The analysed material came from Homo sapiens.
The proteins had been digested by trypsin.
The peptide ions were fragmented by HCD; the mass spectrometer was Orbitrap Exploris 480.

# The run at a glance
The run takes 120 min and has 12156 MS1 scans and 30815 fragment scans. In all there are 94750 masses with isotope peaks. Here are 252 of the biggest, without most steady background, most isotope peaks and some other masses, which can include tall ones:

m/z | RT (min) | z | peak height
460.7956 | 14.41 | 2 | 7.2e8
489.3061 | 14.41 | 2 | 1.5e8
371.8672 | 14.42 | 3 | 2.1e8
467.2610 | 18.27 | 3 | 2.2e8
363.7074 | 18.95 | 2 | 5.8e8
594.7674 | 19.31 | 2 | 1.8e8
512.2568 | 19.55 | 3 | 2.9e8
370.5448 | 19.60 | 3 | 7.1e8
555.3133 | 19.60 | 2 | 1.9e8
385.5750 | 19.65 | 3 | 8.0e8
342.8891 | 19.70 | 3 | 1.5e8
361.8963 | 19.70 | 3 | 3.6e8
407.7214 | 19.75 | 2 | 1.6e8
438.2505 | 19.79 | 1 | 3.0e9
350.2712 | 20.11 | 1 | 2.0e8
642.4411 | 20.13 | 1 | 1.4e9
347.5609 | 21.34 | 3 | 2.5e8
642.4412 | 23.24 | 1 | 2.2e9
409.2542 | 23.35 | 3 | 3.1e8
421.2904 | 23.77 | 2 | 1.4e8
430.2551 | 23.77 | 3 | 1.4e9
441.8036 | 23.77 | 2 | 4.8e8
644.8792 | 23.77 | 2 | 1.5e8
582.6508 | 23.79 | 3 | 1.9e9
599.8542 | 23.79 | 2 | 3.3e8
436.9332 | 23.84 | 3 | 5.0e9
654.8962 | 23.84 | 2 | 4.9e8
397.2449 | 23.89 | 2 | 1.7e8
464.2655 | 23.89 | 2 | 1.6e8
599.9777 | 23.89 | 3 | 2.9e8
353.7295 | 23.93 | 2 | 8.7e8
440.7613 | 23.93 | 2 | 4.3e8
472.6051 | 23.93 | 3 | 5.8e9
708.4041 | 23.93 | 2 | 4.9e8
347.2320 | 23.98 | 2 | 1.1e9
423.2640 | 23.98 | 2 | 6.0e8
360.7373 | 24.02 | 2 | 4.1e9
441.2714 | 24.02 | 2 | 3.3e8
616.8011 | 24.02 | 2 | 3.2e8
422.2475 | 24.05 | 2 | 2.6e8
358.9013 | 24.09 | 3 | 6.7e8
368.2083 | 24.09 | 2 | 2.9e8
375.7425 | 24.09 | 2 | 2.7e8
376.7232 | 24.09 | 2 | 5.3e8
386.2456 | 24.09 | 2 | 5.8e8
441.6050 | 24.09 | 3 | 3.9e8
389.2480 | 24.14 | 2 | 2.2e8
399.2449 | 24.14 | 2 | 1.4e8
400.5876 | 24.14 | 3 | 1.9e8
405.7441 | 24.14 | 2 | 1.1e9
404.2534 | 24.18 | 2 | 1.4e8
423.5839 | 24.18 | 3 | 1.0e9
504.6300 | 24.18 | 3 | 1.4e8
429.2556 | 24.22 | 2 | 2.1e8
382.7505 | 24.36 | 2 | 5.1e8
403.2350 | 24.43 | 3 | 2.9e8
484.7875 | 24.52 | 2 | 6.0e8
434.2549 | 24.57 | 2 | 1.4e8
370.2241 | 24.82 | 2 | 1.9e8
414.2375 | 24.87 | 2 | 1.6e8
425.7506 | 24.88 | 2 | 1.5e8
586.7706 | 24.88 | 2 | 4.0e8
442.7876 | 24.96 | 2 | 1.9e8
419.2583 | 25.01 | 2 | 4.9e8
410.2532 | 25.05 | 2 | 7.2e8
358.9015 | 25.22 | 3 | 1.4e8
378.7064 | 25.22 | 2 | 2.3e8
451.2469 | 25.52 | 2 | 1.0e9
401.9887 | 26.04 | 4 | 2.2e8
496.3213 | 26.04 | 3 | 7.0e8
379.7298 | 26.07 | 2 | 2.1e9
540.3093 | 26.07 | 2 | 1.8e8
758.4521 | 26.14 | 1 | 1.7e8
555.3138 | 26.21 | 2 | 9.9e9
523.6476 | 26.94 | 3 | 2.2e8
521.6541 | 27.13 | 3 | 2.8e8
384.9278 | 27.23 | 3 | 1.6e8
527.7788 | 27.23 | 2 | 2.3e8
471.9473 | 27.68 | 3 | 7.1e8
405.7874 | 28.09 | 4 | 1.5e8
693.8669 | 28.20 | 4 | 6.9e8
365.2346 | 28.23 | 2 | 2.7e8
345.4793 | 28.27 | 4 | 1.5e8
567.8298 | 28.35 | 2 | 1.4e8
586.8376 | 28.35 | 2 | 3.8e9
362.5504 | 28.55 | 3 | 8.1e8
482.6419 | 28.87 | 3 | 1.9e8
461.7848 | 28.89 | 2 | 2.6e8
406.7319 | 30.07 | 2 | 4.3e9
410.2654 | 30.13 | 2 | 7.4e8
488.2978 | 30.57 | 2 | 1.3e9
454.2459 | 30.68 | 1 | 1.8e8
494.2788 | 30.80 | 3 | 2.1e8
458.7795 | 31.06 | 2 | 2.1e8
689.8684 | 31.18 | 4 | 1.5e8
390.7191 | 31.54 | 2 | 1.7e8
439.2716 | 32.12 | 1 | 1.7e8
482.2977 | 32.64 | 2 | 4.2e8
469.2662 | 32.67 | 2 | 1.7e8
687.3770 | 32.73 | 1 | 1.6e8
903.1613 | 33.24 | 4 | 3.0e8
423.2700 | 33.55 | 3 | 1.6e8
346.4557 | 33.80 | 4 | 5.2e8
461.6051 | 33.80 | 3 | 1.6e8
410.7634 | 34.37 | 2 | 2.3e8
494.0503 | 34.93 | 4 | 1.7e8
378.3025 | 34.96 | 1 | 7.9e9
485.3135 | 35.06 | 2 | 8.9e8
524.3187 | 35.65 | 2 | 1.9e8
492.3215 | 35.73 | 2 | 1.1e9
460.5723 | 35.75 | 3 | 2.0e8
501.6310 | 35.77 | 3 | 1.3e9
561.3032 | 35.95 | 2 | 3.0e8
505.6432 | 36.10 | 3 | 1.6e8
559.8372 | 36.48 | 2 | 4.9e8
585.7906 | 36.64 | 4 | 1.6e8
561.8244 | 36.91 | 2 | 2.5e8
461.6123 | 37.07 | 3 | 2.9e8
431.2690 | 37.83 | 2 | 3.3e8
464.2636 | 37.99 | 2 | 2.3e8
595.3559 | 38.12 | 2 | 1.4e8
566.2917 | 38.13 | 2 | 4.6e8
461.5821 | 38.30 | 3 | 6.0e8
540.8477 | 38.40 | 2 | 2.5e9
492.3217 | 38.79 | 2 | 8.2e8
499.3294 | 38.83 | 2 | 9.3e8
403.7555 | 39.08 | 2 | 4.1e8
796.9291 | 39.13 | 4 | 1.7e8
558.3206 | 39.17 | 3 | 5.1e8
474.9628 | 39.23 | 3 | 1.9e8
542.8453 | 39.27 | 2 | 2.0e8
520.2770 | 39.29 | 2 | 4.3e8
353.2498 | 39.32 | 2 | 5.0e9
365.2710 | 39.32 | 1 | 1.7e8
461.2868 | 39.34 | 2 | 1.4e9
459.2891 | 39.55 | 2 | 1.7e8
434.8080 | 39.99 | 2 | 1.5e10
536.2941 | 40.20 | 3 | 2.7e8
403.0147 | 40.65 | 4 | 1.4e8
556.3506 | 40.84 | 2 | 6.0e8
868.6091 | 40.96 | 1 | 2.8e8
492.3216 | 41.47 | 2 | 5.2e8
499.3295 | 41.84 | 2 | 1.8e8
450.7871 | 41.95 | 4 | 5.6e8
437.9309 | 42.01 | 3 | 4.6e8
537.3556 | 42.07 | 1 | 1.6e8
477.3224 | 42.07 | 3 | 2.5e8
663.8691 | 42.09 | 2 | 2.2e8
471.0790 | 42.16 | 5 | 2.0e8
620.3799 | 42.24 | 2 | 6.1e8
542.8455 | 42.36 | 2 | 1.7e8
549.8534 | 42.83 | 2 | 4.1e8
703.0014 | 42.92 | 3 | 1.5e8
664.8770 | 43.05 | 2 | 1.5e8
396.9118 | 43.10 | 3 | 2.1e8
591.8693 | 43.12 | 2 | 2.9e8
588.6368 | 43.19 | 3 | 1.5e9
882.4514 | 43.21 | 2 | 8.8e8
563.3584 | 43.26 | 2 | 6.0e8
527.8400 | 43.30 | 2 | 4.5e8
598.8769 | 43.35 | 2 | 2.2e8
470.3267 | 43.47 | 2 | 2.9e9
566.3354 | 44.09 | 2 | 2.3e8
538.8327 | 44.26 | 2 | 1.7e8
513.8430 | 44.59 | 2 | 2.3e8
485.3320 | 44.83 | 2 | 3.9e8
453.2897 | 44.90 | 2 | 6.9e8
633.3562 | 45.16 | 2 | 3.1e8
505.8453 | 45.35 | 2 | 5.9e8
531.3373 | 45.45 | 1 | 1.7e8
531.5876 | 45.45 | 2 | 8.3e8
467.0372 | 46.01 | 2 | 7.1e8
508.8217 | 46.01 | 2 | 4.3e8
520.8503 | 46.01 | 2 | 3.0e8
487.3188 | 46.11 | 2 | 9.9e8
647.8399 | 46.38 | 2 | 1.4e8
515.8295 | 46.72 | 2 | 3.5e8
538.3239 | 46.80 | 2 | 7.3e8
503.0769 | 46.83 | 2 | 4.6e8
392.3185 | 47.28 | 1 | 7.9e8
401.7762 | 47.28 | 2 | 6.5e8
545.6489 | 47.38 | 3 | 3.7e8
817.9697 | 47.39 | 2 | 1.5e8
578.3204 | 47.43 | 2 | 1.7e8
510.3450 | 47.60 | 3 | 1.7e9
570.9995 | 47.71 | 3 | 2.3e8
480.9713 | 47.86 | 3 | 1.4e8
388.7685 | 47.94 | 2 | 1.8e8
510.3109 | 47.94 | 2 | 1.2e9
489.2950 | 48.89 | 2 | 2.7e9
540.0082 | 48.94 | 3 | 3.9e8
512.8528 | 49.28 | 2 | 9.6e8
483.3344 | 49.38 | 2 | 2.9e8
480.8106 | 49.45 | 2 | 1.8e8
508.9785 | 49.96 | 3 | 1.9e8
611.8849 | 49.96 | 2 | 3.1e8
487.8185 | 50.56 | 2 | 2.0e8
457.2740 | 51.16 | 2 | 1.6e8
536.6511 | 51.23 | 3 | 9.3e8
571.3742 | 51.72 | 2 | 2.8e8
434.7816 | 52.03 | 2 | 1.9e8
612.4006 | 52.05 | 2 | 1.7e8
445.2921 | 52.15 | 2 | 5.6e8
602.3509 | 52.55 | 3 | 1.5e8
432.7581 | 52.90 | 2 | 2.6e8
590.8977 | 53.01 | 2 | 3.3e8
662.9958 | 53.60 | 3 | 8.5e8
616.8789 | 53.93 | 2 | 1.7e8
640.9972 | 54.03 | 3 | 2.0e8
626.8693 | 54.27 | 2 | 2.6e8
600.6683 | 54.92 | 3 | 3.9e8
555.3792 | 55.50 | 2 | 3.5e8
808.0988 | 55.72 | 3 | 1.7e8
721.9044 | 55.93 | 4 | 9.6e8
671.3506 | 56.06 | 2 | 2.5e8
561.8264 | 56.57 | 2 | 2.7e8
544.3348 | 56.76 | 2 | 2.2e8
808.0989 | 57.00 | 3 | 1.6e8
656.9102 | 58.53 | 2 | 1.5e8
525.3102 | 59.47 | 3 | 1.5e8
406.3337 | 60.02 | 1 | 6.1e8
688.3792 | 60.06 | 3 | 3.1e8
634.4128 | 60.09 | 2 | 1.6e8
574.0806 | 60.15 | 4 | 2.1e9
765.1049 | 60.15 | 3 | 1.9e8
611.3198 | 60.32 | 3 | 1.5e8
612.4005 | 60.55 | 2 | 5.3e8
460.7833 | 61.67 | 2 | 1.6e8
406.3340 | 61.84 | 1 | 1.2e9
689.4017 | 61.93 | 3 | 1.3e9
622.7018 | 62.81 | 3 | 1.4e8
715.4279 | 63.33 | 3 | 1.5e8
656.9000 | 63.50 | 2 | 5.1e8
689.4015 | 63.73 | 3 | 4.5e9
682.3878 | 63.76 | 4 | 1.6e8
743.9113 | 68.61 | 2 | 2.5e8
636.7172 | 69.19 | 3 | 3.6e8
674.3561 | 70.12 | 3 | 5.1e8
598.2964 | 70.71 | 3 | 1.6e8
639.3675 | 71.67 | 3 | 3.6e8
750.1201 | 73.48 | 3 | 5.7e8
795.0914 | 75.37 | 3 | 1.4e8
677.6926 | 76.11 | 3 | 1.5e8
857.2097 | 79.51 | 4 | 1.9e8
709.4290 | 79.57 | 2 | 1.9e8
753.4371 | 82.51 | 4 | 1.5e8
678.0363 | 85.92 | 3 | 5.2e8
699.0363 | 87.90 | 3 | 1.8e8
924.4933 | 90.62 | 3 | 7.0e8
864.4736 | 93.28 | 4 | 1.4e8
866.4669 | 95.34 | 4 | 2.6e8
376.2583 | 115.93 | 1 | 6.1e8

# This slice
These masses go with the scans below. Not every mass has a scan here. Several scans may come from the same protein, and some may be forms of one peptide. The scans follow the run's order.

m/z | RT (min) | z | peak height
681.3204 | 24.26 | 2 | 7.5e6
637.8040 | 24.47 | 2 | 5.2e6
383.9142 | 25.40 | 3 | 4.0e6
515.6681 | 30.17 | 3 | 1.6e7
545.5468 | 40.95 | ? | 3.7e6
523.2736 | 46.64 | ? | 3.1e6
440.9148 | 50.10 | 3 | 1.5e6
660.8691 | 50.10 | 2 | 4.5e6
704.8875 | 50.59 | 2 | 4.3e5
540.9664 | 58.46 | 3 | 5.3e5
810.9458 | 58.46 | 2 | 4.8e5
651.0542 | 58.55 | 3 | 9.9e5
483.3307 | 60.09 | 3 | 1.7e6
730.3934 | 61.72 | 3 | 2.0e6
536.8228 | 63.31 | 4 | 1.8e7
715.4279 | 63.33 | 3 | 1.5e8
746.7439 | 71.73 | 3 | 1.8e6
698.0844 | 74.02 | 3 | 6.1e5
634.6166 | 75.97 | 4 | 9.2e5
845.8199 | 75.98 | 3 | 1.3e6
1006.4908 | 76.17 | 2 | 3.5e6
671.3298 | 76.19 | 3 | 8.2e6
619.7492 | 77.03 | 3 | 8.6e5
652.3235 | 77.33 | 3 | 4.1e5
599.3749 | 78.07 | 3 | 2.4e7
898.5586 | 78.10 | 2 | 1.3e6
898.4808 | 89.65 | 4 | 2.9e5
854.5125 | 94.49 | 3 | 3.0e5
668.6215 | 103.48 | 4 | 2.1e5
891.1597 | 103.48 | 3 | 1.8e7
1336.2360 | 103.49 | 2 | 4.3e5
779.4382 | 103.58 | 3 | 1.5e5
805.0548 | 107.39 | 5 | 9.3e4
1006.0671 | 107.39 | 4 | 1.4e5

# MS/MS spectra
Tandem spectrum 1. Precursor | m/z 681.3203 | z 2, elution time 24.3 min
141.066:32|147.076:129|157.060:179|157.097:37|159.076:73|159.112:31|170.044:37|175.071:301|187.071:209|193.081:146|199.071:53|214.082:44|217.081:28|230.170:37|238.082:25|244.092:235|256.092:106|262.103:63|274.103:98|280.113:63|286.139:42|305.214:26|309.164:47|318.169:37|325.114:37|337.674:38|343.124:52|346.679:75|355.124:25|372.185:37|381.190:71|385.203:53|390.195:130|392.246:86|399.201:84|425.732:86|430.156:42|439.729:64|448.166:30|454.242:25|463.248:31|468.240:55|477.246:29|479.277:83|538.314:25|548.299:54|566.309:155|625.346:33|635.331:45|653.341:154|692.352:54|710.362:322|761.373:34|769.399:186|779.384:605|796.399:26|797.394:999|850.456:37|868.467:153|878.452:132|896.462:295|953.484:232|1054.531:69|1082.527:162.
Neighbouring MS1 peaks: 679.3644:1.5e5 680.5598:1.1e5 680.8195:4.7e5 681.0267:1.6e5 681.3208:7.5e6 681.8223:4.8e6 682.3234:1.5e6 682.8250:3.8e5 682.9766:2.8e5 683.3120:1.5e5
Fragment matches:
193.081  y2+
280.113  y3+
392.246  b1+
479.277  b2+
566.309  b3+
653.341  b4+
710.362  b5+
797.394  b6+
896.462  b7+
953.484  b8+
1082.527  b9+
175.071  y2-H2O+
262.103  y3-H2O+
448.166  y5-H2O+
548.299  b3-H2O+
635.331  b4-H2O+
692.352  b5-H2O+
779.384  b6-H2O+
878.452  b7-H2O+
538.314  a3+
625.346  a4+
769.399  a6+
868.467  a7+
1054.531  a9+
157.097  internal-VG
159.076  internal-GE-CO
187.071  internal-GE
199.071  internal-ES-H2O
217.081  internal-ES
256.092  internal-GES-H2O
274.103  internal-GES
286.139  internal-VGE
305.214  intact tag
Candidates:
1) (+304.21)-SSSSGSVGESSS 0.99

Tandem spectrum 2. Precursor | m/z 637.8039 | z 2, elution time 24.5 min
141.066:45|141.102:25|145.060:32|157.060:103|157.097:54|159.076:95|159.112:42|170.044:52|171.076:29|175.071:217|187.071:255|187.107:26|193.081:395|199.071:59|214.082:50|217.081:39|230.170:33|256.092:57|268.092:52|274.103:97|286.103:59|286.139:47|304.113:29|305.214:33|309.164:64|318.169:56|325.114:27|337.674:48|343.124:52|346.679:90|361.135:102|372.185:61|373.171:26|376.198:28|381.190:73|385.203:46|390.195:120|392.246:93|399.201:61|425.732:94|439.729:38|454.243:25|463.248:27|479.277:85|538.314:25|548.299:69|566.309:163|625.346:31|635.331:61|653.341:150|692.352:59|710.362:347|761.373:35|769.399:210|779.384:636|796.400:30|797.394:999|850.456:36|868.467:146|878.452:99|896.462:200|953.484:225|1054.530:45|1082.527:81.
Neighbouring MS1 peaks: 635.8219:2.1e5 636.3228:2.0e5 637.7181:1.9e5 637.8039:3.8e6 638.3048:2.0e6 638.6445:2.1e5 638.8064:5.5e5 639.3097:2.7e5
Compared with scan 1, the neutral mass is about 87.03 Da lighter. Recurring here: scan 1's b3+, b4+, b5+, b6+, b7+, b8+, b9+ and y2+.
Fragment matches:
193.081  y2+
392.246  b1+
479.277  b2+
566.309  b3+
653.341  b4+
710.362  b5+
797.394  b6+
896.462  b7+
953.484  b8+
1082.527  b9+
175.071  y2-H2O+
304.113  y3-H2O+
361.135  y4-H2O+
548.299  b3-H2O+
635.331  b4-H2O+
692.352  b5-H2O+
779.384  b6-H2O+
878.452  b7-H2O+
538.314  a3+
625.346  a4+
769.399  a6+
868.467  a7+
1054.530  a9+
145.060  internal-SG
157.097  internal-VG
159.076  internal-GE-CO
159.112  internal-SV-CO
187.071  internal-GE
187.107  internal-SV
199.071  internal-ES-H2O
217.081  internal-ES
256.092  internal-GES-H2O
274.103  internal-GES
286.139  internal-VGE
373.171  internal-SVGE
305.214  intact tag
Candidates:
1) (+304.21)-SSSSGSVGESS 0.99

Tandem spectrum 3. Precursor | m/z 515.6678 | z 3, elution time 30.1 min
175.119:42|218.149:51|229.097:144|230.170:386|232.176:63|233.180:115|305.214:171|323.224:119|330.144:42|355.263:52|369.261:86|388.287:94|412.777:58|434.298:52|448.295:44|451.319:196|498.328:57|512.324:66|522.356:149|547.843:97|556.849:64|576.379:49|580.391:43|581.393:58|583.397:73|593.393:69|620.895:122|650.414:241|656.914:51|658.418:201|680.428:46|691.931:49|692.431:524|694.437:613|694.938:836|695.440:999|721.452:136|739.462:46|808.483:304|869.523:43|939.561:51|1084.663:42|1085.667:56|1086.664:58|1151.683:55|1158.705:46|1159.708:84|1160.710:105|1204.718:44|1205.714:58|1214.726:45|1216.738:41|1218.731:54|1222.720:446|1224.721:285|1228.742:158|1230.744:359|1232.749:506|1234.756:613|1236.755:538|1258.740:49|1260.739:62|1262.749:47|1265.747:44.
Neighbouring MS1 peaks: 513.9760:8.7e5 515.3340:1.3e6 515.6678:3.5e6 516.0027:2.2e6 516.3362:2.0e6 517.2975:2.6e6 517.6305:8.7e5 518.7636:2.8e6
Fragment matches:
451.319  y1+
522.356  y2+
593.393  y3+
650.414  y4+
721.452  y5+
808.483  y6+
369.261  b1++
412.777  b2++
448.295  b3++
512.324  b5++
547.843  b6++
305.214  intact tag
Candidates:
1) (+304.21)-K(+304.21)SAGAAK(+304.21) 0.90

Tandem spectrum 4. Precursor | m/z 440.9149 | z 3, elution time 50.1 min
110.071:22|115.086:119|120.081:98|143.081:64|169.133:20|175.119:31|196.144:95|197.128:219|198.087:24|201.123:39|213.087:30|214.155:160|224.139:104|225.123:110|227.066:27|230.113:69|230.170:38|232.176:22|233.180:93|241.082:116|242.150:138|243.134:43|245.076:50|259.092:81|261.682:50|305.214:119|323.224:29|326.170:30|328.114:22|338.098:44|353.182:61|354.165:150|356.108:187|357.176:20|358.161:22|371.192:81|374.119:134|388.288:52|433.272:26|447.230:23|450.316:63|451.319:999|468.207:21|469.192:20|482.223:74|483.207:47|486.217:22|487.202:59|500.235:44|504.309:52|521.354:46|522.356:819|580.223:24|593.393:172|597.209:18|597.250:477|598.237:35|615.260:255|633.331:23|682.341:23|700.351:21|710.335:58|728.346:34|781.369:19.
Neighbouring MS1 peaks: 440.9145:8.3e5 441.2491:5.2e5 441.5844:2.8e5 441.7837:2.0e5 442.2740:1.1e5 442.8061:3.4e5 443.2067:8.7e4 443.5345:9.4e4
Fragment matches:
451.319  y1+
522.356  y2+
261.682  y2++
593.393  y3+
242.150  b2+
371.192  b3+
500.235  b4+
615.260  b5+
728.346  b6+
224.139  b2-H2O+
225.123  b2-NH3+
353.182  b3-H2O+
354.165  b3-NH3+
482.223  b4-H2O+
483.207  b4-NH3+
597.250  b5-H2O+
598.237  b5-NH3+
710.335  b6-H2O+
781.369  b7-H2O+
214.155  a2+
700.351  a6+
115.086  internal-AA-CO
143.081  internal-AA
227.066  internal-ED-H2O
241.082  internal-EE-H2O
243.134  internal-LE
245.076  internal-ED
259.092  internal-EE
356.108  internal-EED-H2O
358.161  internal-EDI
374.119  internal-EED
487.202  internal-LEED
305.214  intact tag
Candidates:
1) QLEEDIAAK(+304.21) 0.99

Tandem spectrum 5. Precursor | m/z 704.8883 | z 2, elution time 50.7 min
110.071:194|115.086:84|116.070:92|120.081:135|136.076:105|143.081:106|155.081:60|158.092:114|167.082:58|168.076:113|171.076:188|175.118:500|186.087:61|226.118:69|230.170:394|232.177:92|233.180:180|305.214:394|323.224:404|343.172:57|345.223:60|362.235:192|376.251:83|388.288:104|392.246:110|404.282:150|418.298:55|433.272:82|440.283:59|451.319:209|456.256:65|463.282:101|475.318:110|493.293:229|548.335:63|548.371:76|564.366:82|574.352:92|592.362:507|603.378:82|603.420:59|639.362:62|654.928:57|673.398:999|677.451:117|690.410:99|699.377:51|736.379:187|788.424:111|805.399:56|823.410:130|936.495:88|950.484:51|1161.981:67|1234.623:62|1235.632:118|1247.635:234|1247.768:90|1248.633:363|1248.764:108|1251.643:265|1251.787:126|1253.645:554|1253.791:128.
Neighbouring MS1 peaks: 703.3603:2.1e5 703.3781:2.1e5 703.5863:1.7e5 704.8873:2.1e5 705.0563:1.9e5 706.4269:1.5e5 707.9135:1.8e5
Fragment matches:
175.118  y1+
673.398  y6+
788.424  y7+
392.246  b1+
463.282  b2+
736.379  b5+
823.410  b6+
936.495  b7+
158.092  y1-NH3+
343.172  y3-NH3+
456.256  y4-NH3+
805.399  b6-H2O+
305.214  intact tag
Candidates:
1) (+304.21)-SATGN(+0.98)SILGQR 0.99

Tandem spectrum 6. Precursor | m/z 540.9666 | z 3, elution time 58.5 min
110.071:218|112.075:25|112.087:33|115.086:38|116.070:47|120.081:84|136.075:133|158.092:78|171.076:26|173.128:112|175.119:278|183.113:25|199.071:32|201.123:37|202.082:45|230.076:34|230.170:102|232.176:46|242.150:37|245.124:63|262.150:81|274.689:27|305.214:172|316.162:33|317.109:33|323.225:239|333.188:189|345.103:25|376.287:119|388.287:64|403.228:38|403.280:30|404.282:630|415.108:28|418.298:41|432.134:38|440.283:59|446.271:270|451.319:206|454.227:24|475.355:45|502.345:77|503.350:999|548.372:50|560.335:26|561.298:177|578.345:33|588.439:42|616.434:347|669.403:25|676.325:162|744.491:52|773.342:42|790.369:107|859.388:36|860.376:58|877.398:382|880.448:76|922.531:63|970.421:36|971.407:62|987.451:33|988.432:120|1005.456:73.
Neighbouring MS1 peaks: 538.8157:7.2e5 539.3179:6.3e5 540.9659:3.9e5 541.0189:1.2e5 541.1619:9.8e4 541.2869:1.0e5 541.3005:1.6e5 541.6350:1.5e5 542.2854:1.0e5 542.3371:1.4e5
Fragment matches:
175.119  y1+
262.150  y2+
333.188  y3+
446.271  y4+
561.298  y5+
676.325  y6+
790.369  y7+
877.398  y8+
1005.456  y9+
404.282  b1+
503.350  b2+
616.434  b3+
744.491  b4+
158.092  y1-NH3+
245.124  y2-NH3+
316.162  y3-NH3+
773.342  y7-NH3+
859.388  y8-H2O+
860.376  y8-NH3+
987.451  y9-H2O+
988.432  y9-NH3+
376.287  a1+
475.355  a2+
588.439  a3+
202.082  internal-SN
230.076  internal-ND
242.150  internal-IQ
317.109  internal-SND
345.103  internal-NDD
432.134  internal-SNDD
112.087  Imm-R-NH3
305.214  intact tag
Candidates:
1) (+304.21)-VVIQSNDDIASR 0.99

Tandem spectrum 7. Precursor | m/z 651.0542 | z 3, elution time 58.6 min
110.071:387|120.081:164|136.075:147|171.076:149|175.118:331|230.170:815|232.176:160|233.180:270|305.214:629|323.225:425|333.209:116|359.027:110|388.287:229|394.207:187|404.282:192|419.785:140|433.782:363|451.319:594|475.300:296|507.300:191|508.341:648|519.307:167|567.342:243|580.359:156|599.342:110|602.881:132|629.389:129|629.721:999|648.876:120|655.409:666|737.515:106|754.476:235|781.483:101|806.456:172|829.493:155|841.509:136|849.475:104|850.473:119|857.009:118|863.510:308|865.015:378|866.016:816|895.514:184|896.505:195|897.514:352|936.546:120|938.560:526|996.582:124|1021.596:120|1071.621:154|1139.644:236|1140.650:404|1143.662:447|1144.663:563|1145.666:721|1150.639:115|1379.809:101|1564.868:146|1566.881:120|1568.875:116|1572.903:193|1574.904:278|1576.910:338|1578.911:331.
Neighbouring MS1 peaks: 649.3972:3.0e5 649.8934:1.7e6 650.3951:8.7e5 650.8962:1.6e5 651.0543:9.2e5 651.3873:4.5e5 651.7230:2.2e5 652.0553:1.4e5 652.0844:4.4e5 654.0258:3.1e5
Fragment matches:
451.319  y1+
508.341  y2+
655.409  y3+
754.476  y4+
841.509  y5+
938.560  y6+
737.515  b1+
433.782  b2++
507.300  b3++
599.342  b5++
648.876  b6++
1021.596  y7-CH4SO+
1150.639  y8-CH4SO+
1379.809  b7-CH4SO+
629.721  prec-CH4SO+++
120.081  Imm-F
305.214  intact tag
Candidates:
1) (+304.21)-K(+304.21)EM(+15.99)PSVFGK(+304.21) 0.99

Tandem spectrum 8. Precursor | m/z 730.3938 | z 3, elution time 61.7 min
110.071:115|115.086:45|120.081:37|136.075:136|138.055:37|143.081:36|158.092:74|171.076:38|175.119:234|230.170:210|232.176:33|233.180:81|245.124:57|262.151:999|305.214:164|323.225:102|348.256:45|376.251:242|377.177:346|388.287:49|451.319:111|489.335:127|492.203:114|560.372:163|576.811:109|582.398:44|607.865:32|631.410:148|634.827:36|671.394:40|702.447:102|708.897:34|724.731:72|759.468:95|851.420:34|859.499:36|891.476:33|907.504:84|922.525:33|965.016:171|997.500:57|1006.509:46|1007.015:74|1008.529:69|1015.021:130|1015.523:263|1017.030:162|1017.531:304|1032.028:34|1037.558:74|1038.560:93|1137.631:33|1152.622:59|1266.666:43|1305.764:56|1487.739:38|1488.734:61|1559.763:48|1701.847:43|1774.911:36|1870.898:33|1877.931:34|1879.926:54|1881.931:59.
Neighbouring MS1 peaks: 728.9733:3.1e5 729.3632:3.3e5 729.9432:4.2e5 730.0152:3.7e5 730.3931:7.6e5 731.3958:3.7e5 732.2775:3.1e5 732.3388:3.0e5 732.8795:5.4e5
Fragment matches:
175.119  y1+
262.151  y2+
377.177  y3+
492.203  y4+
1152.622  y7+
576.811  y7++
1487.739  y10+
376.251  b1+
489.335  b2+
560.372  b3+
631.410  b4+
702.447  b5+
759.468  b6+
922.525  b7+
1037.558  b8+
158.092  y1-NH3+
245.124  y2-NH3+
348.256  a1+
115.086  internal-AA-CO
143.081  internal-AA
136.075  Imm-Y
305.214  intact tag
1038.560  b8+ 13C
1488.734  y10+ 13C
Candidates:
1) (+304.21)-ALAAAGYDVEK(+304.21)N(+0.98)N(+0.98)SR 0.99

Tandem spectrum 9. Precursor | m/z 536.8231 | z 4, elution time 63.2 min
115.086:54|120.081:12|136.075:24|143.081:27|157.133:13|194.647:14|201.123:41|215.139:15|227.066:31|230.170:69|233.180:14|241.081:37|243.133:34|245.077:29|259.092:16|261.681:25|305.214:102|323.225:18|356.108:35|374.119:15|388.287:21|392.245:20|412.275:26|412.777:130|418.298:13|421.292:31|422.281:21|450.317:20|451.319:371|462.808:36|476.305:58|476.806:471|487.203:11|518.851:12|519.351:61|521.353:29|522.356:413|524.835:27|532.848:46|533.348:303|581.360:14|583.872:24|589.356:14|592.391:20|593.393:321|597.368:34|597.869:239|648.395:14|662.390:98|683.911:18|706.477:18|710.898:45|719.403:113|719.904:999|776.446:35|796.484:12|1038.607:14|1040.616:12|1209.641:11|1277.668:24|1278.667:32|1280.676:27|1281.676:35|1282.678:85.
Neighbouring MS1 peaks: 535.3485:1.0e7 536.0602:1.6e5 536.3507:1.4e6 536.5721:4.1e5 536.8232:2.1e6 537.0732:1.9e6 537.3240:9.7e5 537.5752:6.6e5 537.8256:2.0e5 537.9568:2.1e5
Against scan 4, this peptide measures about 823.54 Da heavier. Recurring here: that scan's y1+, y2+, y2++ and y3+.
Fragment matches:
451.319  y1+
522.356  y2+
261.681  y2++
593.393  y3+
706.477  y4+
392.245  b1+
412.777  b2++
476.806  b3++
533.348  b4++
597.869  b5++
662.390  b6++
719.904  b7++
776.446  b8++
524.835  b4-NH3++
589.356  b5-NH3++
710.898  b7-H2O++
115.086  internal-AA-CO
143.081  internal-AA
215.139  internal-LE-CO
227.066  internal-ED-H2O
241.081  internal-EE-H2O
243.133  internal-LE
245.077  internal-ED
259.092  internal-EE
356.108  internal-EED-H2O
374.119  internal-EED
487.203  internal-LEED
305.214  intact tag
Candidates:
1) (+304.21)-SK(+304.21)QLEEDIAAK(+304.21) 0.99

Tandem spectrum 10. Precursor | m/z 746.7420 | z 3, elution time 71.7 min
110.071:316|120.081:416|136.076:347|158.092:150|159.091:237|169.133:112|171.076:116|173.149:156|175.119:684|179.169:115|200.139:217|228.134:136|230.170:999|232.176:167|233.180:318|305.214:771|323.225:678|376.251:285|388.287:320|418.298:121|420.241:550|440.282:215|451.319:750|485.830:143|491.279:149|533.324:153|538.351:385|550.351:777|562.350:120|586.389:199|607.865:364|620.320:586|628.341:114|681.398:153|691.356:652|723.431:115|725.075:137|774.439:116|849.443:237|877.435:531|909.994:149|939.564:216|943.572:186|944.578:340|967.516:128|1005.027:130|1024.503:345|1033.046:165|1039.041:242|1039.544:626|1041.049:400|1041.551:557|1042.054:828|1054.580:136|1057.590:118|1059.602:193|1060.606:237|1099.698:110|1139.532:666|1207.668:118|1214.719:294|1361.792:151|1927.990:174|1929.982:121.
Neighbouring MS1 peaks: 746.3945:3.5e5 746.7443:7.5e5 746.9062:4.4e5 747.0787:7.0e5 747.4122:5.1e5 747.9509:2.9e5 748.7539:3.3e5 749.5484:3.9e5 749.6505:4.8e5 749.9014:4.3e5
Fragment matches:
451.319  y1+
538.351  y2+
485.830  y3++
1099.698  y4+
550.351  y4++
1214.719  y5+
607.865  y5++
1361.792  y6+
681.398  y6++
774.439  y7++
909.994  y10++
420.241  b1+
491.279  b2+
620.320  b3+
691.356  b4+
877.435  b5+
1024.503  b6+
1139.532  b7+
849.443  a5+
120.081  Imm-F
159.091  Imm-W
305.214  intact tag
Candidates:
1) (+304.21)-DAEAWFN(+0.98)EK(+304.21)SK(+304.21) 0.99

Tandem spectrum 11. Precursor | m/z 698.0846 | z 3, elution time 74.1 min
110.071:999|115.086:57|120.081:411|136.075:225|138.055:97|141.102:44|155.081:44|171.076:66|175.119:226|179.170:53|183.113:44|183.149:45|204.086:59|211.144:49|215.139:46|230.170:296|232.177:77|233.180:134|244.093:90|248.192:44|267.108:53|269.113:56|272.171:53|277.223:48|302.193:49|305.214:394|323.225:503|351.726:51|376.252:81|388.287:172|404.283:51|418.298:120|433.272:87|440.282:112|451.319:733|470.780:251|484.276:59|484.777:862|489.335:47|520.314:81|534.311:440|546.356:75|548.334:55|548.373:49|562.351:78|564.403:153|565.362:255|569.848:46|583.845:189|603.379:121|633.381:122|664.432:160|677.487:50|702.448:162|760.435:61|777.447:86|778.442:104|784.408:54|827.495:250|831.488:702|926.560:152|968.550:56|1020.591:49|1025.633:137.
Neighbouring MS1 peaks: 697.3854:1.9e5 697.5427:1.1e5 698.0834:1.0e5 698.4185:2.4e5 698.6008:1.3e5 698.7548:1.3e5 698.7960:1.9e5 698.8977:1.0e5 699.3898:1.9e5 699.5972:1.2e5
Fragment matches:
451.319  y1+
565.362  y2+
664.432  y3+
827.495  y4+
926.560  y5+
1025.633  y6+
433.272  b1+
546.356  b2+
603.379  b3+
702.448  b4+
831.488  b5+
968.550  b6+
484.777  b6++
534.311  b7++
583.845  b8++
633.381  b9++
548.334  y2-NH3+
267.108  internal-EH
110.071  Imm-H
136.075  Imm-Y
305.214  intact tag
Candidates:
1) (+304.21)-QIGVEHVVVYVNK(+304.21) 0.99

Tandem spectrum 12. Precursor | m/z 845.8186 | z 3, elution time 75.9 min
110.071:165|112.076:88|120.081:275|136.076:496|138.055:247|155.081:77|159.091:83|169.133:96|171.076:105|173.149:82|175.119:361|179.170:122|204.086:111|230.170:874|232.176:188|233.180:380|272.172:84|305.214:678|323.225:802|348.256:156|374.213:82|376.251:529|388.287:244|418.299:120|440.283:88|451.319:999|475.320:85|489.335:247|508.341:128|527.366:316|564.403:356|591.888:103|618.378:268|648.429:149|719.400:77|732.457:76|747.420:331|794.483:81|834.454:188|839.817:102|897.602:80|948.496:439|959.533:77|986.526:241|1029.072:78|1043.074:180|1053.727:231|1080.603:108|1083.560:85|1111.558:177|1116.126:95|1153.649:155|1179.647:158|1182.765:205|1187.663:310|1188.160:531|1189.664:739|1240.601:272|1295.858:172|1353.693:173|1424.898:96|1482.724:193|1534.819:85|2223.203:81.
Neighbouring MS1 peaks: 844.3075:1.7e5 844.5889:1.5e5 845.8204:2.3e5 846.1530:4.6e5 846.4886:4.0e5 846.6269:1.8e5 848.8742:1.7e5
Fragment matches:
451.319  y1+
564.403  y2+
1053.727  y4+
527.366  y4++
1182.765  y5+
591.888  y5++
1295.858  y6+
648.429  y6++
1424.898  y7+
794.483  y8++
959.533  y11++
1080.603  y13++
376.251  b1+
489.335  b2+
618.378  b3+
747.420  b4+
834.454  b5+
948.496  b6+
1111.558  b7+
1240.601  b8+
1353.693  b9+
1482.724  b10+
986.526  b12++
1043.074  b13++
348.256  a1+
1083.560  a7+
839.817  prec-H2O+++
732.457  internal-LEGK(+304.21)
136.076  Imm-Y
305.214  intact tag
Candidates:
1) (+304.21)-ALEESNYELEGK(+304.21)IK(+304.21) 0.99

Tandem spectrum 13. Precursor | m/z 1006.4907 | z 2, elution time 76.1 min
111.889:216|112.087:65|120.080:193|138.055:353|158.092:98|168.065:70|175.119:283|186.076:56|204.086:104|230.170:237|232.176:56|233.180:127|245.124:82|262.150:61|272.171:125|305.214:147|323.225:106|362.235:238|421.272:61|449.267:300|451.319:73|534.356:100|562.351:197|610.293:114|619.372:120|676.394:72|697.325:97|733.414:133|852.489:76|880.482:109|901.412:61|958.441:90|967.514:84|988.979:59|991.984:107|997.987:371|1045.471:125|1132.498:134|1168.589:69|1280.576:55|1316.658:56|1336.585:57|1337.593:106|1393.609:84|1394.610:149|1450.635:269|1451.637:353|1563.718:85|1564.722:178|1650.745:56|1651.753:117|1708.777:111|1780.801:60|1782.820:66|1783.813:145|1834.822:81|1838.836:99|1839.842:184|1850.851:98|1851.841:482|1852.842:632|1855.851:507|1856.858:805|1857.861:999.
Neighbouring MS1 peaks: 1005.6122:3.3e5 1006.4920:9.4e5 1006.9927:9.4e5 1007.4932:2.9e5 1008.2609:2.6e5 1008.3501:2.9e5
Fragment matches:
175.119  y1+
262.150  y2+
610.293  y6+
697.325  y7+
901.412  y9+
958.441  y10+
1045.471  y11+
1132.498  y12+
1336.585  y14+
1393.609  y15+
1450.635  y16+
1563.718  y17+
1650.745  y18+
362.235  b1+
449.267  b2+
562.351  b3+
619.372  b4+
676.394  b5+
733.414  b6+
880.482  b7+
967.514  b8+
1168.589  b11+
158.092  y1-NH3+
245.124  y2-NH3+
421.272  a2+
534.356  a3+
852.489  a7+
112.087  Imm-R-NH3
120.080  Imm-F
305.214  intact tag
1451.637  y16+ 13C
Candidates:
1) (+304.21)-GSLGGGFSSGGFSGGSFSR 0.99

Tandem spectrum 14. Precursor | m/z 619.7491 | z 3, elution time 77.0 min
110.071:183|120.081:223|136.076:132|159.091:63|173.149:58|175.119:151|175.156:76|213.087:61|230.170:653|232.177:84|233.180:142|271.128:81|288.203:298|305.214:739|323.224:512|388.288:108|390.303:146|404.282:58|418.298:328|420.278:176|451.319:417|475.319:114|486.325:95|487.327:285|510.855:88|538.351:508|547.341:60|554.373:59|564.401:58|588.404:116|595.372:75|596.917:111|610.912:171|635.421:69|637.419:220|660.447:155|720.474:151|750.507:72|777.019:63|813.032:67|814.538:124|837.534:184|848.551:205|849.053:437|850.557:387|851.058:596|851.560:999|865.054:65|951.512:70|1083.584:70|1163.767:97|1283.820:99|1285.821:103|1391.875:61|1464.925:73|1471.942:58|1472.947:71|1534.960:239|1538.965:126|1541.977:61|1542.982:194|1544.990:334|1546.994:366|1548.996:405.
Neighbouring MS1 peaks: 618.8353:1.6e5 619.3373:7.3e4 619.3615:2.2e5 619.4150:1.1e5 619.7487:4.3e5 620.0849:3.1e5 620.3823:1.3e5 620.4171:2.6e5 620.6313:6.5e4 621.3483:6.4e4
Fragment matches:
451.319  y1+
538.351  y2+
637.419  y3+
750.507  y4+
837.534  y5+
635.421  y6++
720.474  y8++
418.298  b1+
475.319  b2+
588.404  b3+
510.855  b4++
554.373  b5++
610.912  b6++
660.447  b7++
390.303  a1+
305.214  intact tag
Candidates:
1) (+304.21)-LGLK(+304.21)SLVSK(+304.21) 0.85
2) (+304.21)-LGIK(+304.21)SLVSK(+304.21) 0.15

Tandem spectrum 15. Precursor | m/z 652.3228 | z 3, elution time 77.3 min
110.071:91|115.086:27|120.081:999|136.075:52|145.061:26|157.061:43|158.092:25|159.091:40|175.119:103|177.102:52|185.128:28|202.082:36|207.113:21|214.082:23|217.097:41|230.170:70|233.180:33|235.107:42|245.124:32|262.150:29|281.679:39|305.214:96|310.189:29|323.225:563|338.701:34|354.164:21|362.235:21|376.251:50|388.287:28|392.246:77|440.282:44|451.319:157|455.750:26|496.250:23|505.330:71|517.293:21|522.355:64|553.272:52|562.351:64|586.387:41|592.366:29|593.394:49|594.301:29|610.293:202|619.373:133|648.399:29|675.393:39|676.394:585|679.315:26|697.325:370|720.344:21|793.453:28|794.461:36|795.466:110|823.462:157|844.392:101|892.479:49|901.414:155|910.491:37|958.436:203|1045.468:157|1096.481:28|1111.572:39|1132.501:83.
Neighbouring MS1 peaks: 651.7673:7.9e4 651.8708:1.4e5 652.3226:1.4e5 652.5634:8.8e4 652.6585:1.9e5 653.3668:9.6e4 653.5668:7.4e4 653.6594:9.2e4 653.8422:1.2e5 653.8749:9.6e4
Relative to scan 13, this peptide measures about 57.02 Da lighter. The peaks in common include scan 13's y1+, y2+, y6+, y7+, y9+, y10+, y11+ and y12+. Shifted by that mass: scan 13's b2+ to 392.246 (b1+ here), b3+ to 505.330 (b2+ here), b4+ to 562.351 (b3+ here), b5+ to 619.373 (b4+ here), b6+ to 676.394 (b5+ here).
Fragment matches:
175.119  y1+
262.150  y2+
496.250  y4+
553.272  y5+
610.293  y6+
697.325  y7+
844.392  y8+
901.414  y9+
958.436  y10+
1045.468  y11+
1132.501  y12+
392.246  b1+
505.330  b2+
562.351  b3+
619.373  b4+
676.394  b5+
823.462  b6+
910.491  b7+
1111.572  b10+
158.092  y1-NH3+
245.124  y2-NH3+
679.315  y7-H2O+
892.479  b7-H2O+
648.399  a5+
795.466  a6+
145.061  internal-SG
202.082  internal-SGG
207.113  internal-FS-CO
217.097  internal-FS-H2O
235.107  internal-FS
120.081  Imm-F
305.214  intact tag
Candidates:
1) (+304.21)-SLGGGFSSGGFSGGSFSR 0.99

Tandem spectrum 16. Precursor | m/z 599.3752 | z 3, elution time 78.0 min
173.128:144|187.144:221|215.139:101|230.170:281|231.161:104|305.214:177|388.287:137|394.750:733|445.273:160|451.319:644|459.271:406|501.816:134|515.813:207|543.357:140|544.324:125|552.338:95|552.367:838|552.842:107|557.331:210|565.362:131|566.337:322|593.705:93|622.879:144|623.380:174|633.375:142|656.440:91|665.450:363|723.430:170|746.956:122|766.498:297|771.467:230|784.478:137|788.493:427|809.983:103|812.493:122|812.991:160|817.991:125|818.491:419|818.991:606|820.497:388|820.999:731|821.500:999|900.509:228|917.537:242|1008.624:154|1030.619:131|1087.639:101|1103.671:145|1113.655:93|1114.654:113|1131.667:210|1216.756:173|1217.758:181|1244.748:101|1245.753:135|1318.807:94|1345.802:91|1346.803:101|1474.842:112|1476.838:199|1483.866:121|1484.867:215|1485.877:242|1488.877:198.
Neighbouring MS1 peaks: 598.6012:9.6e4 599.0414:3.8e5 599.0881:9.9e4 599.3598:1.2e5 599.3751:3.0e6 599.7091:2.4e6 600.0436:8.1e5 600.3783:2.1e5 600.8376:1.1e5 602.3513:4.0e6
Fragment matches:
451.319  y1+
552.367  y2+
665.450  y3+
766.498  y4+
1008.624  y6+
231.161  b1++
788.493  b4+
394.750  b4++
917.537  b5+
459.271  b5++
1030.619  b6+
515.813  b6++
1131.667  b7+
566.337  b7++
1244.748  b8+
622.879  b8++
1345.802  b9+
543.357  b2-NH3+
656.440  b3-NH3+
771.467  b4-NH3+
900.509  b5-NH3+
1113.655  b7-H2O+
557.331  b7-H2O++
1103.671  a7+
1216.756  a8+
593.705  prec-NH3+++
187.144  internal-LT-CO
215.139  internal-LT
305.214  intact tag
623.380  b8++ 13C
1114.654  b7-H2O+ 13C
1217.758  a8+ 13C
1245.753  b8+ 13C
1346.803  b9+ 13C
Candidates:
1) (+304.21)-RVLDELTLTK(+304.21) 0.99

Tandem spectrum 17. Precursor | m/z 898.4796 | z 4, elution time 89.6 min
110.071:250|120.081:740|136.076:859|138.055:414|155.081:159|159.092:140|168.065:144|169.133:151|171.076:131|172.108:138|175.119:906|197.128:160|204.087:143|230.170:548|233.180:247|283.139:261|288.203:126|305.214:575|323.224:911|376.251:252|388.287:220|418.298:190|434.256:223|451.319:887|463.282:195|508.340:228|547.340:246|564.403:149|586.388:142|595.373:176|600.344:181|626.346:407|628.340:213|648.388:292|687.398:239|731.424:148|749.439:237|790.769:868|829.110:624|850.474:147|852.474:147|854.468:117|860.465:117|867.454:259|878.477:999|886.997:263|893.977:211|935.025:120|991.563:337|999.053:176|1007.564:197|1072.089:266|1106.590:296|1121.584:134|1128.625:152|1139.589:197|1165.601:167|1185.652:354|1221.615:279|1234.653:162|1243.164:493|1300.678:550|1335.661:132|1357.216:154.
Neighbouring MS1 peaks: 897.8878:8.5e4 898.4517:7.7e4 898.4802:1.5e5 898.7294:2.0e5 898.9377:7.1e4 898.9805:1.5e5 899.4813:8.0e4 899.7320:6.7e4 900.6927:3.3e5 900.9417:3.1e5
Fragment matches:
175.119  y1+
886.997  y12++
1007.564  y14++
1072.089  y15++
1128.625  y16++
1185.652  y17++
790.769  y17+++
1243.164  y18++
829.110  y18+++
1300.678  y19++
867.454  y19+++
1357.216  y20++
434.256  b1+
547.340  b2+
648.388  b3+
749.439  b4+
878.477  b5+
991.563  b6+
1106.590  b7+
1221.615  b8+
1335.661  b9+
935.025  y13-NH3++
999.053  y14-NH3++
1234.653  y18-NH3++
731.424  b4-H2O+
860.465  b5-H2O+
893.977  prec-H2O++++
136.076  Imm-Y
305.214  intact tag
Candidates:
1) (+304.21)-ELTTEIDN(+0.98)NIEQISSYK(+304.21)SEITELRR 0.90
2) (+304.21)-ELTTEIDNN(+0.98)IEQISSYK(+304.21)SEITELRR 0.10

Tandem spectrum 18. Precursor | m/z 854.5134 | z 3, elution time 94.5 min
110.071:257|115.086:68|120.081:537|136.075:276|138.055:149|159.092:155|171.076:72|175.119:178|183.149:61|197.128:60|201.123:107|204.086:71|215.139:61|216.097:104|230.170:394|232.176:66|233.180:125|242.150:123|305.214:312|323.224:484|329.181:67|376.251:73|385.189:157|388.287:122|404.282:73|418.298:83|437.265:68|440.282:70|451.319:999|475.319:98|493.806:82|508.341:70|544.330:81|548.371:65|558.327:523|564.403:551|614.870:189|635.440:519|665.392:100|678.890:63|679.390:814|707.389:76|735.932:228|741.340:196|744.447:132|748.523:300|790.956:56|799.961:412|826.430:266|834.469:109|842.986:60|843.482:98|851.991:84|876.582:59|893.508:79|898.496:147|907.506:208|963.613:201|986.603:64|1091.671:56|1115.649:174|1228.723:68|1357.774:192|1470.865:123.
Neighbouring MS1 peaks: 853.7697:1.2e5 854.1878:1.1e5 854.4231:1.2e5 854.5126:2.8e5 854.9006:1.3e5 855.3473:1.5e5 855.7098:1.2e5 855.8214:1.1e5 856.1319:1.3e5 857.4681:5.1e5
Fragment matches:
451.319  y1+
564.403  y2+
635.440  y3+
748.523  y4+
876.582  y5+
963.613  y6+
1091.671  y7+
437.265  b5++
986.603  b6+
493.806  b6++
1115.649  b7+
558.327  b7++
1228.723  b8+
614.870  b8++
1357.774  b9+
679.390  b9++
1470.865  b10+
735.932  b10++
799.961  b11++
843.482  b12++
907.506  b13++
790.956  b11-H2O++
834.469  b12-H2O++
898.496  b13-H2O++
216.097  internal-QS
242.150  internal-LQ
329.181  internal-LQS
305.214  intact tag
Candidates:
1) (+304.21)-RNVQALEIELQSQLALK(+304.21) 0.99

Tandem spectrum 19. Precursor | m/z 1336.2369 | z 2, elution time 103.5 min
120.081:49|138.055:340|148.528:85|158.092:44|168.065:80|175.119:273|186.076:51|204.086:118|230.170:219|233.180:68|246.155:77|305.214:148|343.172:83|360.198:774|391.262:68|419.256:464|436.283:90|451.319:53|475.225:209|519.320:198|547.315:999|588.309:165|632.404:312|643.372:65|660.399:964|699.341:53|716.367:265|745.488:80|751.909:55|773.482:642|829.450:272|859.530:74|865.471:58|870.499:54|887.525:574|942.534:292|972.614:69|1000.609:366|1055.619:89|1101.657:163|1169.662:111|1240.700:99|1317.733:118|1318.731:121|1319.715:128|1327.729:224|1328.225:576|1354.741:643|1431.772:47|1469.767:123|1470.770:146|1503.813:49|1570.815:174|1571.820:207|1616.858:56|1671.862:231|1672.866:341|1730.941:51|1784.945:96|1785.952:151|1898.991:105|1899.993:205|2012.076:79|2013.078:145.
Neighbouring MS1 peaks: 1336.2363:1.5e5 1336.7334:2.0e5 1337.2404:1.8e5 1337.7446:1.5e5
Fragment matches:
175.119  y1+
246.155  y2+
360.198  y3+
475.225  y4+
588.309  y5+
716.367  y6+
829.450  y7+
942.534  y8+
1055.619  y9+
1169.662  y10+
1240.700  y11+
1354.741  y12+
1469.767  y13+
1570.815  y14+
1671.862  y15+
1784.945  y16+
1898.991  y17+
2012.076  y18+
419.256  b1+
547.315  b2+
660.399  b3+
773.482  b4+
887.525  b5+
1000.609  b6+
1101.657  b7+
1317.733  b9+
1431.772  b10+
1616.858  b12+
158.092  y1-NH3+
343.172  y3-NH3+
699.341  y6-NH3+
643.372  b3-NH3+
870.499  b5-NH3+
391.262  a1+
519.320  a2+
632.404  a3+
745.488  a4+
859.530  a5+
972.614  a6+
1327.729  prec-NH3++
305.214  intact tag
1318.731  b9+ 13C
1328.225  prec-NH3++ 13C
1470.770  y13+ 13C
1571.820  y14+ 13C
1672.866  y15+ 13C
1785.952  y16+ 13C
1899.993  y17+ 13C
2013.078  y18+ 13C
Candidates:
1) (+304.21)-NQILNLTTDNANILLQIDNAR 0.99

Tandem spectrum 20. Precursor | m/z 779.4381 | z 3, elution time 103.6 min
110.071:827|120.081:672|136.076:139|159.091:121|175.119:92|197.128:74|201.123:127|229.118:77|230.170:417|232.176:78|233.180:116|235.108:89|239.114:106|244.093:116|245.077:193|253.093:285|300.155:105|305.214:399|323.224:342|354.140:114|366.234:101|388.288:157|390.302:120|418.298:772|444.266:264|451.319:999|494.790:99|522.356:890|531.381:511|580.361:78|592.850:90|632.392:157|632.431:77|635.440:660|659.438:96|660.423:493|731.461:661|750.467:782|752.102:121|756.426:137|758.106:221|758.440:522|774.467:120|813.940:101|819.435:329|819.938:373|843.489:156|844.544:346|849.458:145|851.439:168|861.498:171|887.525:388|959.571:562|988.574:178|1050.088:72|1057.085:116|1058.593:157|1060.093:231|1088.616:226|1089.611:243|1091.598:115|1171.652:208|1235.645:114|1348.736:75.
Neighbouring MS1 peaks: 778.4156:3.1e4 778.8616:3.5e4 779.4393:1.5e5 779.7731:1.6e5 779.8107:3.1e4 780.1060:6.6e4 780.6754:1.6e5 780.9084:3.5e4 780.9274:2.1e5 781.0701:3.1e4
Fragment matches:
451.319  y1+
522.356  y2+
635.440  y3+
750.467  y4+
887.525  y5+
444.266  y5++
988.574  y6+
494.790  y6++
418.298  b1+
531.381  b2+
660.423  b3+
731.461  b4+
844.544  b5+
959.571  b6+
1088.616  b7+
1235.645  b8+
1348.736  b9+
851.439  b12++
1171.652  b8-CH4SO+
390.302  a1+
632.431  a3+
758.106  prec-CH4SO+++
201.123  internal-LD-CO
229.118  internal-LD
239.114  internal-TH
245.077  internal-DE
253.093  internal-HD
300.155  internal-ALD
354.140  internal-THD
110.071  Imm-H
305.214  intact tag
758.440  prec-CH4SO+++ 13C
1089.611  b7+ 13C
Candidates:
1) (+304.21)-LLEALDEM(+15.99)LTHDIAK(+304.21) 0.99

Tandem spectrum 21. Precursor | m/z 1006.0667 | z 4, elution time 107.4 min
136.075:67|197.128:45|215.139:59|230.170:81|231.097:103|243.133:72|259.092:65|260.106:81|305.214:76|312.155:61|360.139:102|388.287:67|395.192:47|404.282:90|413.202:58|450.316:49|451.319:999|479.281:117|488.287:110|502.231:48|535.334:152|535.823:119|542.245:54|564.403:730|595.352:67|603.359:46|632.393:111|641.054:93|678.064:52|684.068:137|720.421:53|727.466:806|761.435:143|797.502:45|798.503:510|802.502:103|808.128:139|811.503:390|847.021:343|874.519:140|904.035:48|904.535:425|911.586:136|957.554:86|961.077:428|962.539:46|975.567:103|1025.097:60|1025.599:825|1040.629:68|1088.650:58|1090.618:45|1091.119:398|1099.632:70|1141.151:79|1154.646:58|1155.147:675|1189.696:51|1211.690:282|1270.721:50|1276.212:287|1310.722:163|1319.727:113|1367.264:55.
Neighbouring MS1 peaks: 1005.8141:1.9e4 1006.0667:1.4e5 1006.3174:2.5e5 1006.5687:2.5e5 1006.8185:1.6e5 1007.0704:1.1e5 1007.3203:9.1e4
Fragment matches:
451.319  y1+
564.403  y2+
727.466  y3+
798.503  y4+
911.586  y5+
1040.629  y6+
1270.721  y8+
404.282  b1+
632.393  b3+
761.435  b4+
874.519  b5+
975.567  b6+
1088.650  b7+
1189.696  b8+
811.503  b9++
847.021  b10++
904.535  b11++
961.077  b12++
1025.599  b13++
1091.119  b14++
1155.147  b15++
1211.690  b16++
1276.212  b17++
1319.727  b18++
957.554  b6-H2O+
802.502  b9-H2O++
1310.722  b18-H2O++
1367.264  b19-H2O++
197.128  internal-LT-H2O
215.139  internal-LT
231.097  internal-TE
243.133  internal-EL
259.092  internal-EE
260.106  internal-MQ
360.139  internal-TEE
502.231  internal-LEMQ
720.421  internal-TK(+304.21)AD
136.075  Imm-Y
305.214  intact tag
Candidates:
1) (+304.21)-VLDELTLTK(+304.21)ADLEMQIESLTEELAYLK(+304.21) 0.99

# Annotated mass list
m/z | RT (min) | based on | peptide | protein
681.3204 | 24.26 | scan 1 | (+304.21)-SSSSGSVGESSS | KRT10 (or a close relative), a contaminant
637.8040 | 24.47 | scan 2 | (+304.21)-SSSSGSVGESS | KRT10 (or a close relative), a contaminant
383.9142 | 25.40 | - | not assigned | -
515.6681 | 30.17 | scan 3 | (+304.21)-K(+304.21)SAGAAK(+304.21) | H1-4
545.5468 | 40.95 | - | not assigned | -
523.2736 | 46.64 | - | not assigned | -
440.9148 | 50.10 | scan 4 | QLEEDIAAK(+304.21) | TPM1
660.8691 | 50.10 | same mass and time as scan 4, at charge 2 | QLEEDIAAK(+304.21) | TPM1
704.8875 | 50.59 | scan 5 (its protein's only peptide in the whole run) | (+304.21)-SATGN(+0.98)SILGQR | GIMAP1 (rests on one peptide)
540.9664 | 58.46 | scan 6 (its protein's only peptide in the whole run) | (+304.21)-VVIQSNDDIASR | USP9X (rests on one peptide)
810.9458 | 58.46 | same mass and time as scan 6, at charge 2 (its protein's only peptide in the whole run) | (+304.21)-VVIQSNDDIASR | USP9X (rests on one peptide)
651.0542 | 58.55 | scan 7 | (+304.21)-K(+304.21)EM(+15.99)PSVFGK(+304.21) | EHD2 (or a close relative)
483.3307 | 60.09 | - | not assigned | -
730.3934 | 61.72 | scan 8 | (+304.21)-ALAAAGYDVEK(+304.21)N(+0.98)N(+0.98)SR | H1-4 (or a close relative)
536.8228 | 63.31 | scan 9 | (+304.21)-SK(+304.21)QLEEDIAAK(+304.21) | TPM1
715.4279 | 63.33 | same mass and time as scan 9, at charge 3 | (+304.21)-SK(+304.21)QLEEDIAAK(+304.21) | TPM1
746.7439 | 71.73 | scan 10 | (+304.21)-DAEAWFN(+0.98)EK(+304.21)SK(+304.21) | KRT10 (or a close relative), a contaminant
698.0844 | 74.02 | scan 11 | (+304.21)-QIGVEHVVVYVNK(+304.21) | TUFM
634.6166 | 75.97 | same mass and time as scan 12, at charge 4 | (+304.21)-ALEESNYELEGK(+304.21)IK(+304.21) | KRT10 (or a close relative), a contaminant
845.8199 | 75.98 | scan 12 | (+304.21)-ALEESNYELEGK(+304.21)IK(+304.21) | KRT10 (or a close relative), a contaminant
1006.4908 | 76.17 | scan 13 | (+304.21)-GSLGGGFSSGGFSGGSFSR | KRT10 (or a close relative), a contaminant
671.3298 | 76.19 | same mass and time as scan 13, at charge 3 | (+304.21)-GSLGGGFSSGGFSGGSFSR | KRT10 (or a close relative), a contaminant
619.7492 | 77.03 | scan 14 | (+304.21)-LGLK(+304.21)SLVSK(+304.21) | H1-4 (or a close relative)
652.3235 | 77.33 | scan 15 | (+304.21)-SLGGGFSSGGFSGGSFSR | KRT10 (or a close relative), a contaminant
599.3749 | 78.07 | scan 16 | (+304.21)-RVLDELTLTK(+304.21) | KRT10 (or a close relative), a contaminant
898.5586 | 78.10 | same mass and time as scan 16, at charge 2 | (+304.21)-RVLDELTLTK(+304.21) | KRT10 (or a close relative), a contaminant
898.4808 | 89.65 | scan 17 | (+304.21)-ELTTEIDN(+0.98)NIEQISSYK(+304.21)SEITELRR (site uncertain) | KRT10 (or a close relative), a contaminant
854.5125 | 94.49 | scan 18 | (+304.21)-RNVQALEIELQSQLALK(+304.21) | KRT10 (or a close relative), a contaminant
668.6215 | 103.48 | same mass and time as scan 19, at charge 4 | (+304.21)-NQILNLTTDNANILLQIDNAR | KRT10 (or a close relative), a contaminant
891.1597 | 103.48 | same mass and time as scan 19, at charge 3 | (+304.21)-NQILNLTTDNANILLQIDNAR | KRT10 (or a close relative), a contaminant
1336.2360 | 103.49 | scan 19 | (+304.21)-NQILNLTTDNANILLQIDNAR | KRT10 (or a close relative), a contaminant
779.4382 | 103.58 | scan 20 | (+304.21)-LLEALDEM(+15.99)LTHDIAK(+304.21) | EHD2
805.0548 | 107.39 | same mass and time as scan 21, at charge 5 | (+304.21)-VLDELTLTK(+304.21)ADLEMQIESLTEELAYLK(+304.21) | KRT10 (or a close relative), a contaminant
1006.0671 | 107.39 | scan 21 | (+304.21)-VLDELTLTK(+304.21)ADLEMQIESLTEELAYLK(+304.21) | KRT10 (or a close relative), a contaminant

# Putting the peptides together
- Scans 1, 2, 10, 12, 13, 15, 16, 17, 18, 19 and 21: 11 peptides of Keratin, type I cytoskeletal 10 (KRT10, P13645), a common contaminant. These scans cover residues 41-59, 166-179, 208-228, 257-284, 335-386 and 568-579 of its 584 residues.
- Scans 3, 8 and 14: 3 peptides of Histone H1.4 (H1-4, P10412). These scans cover residues 26-32, 65-79 and 82-90 of its 219 residues. 2 of the peptides could also come from a close relative.
- Scans 4 and 9: 2 peptides of Isoform 6 of Tropomyosin alpha-1 chain (TPM1, P09493-6). These scans cover residues 36-46 of its 284 residues.
- Scans 7 and 20: 2 peptides of EH domain-containing protein 2 (EHD2, Q9NZN4). These scans cover residues 316-324 and 378-392 of its 543 residues. 1 of the peptides could also come from a close relative.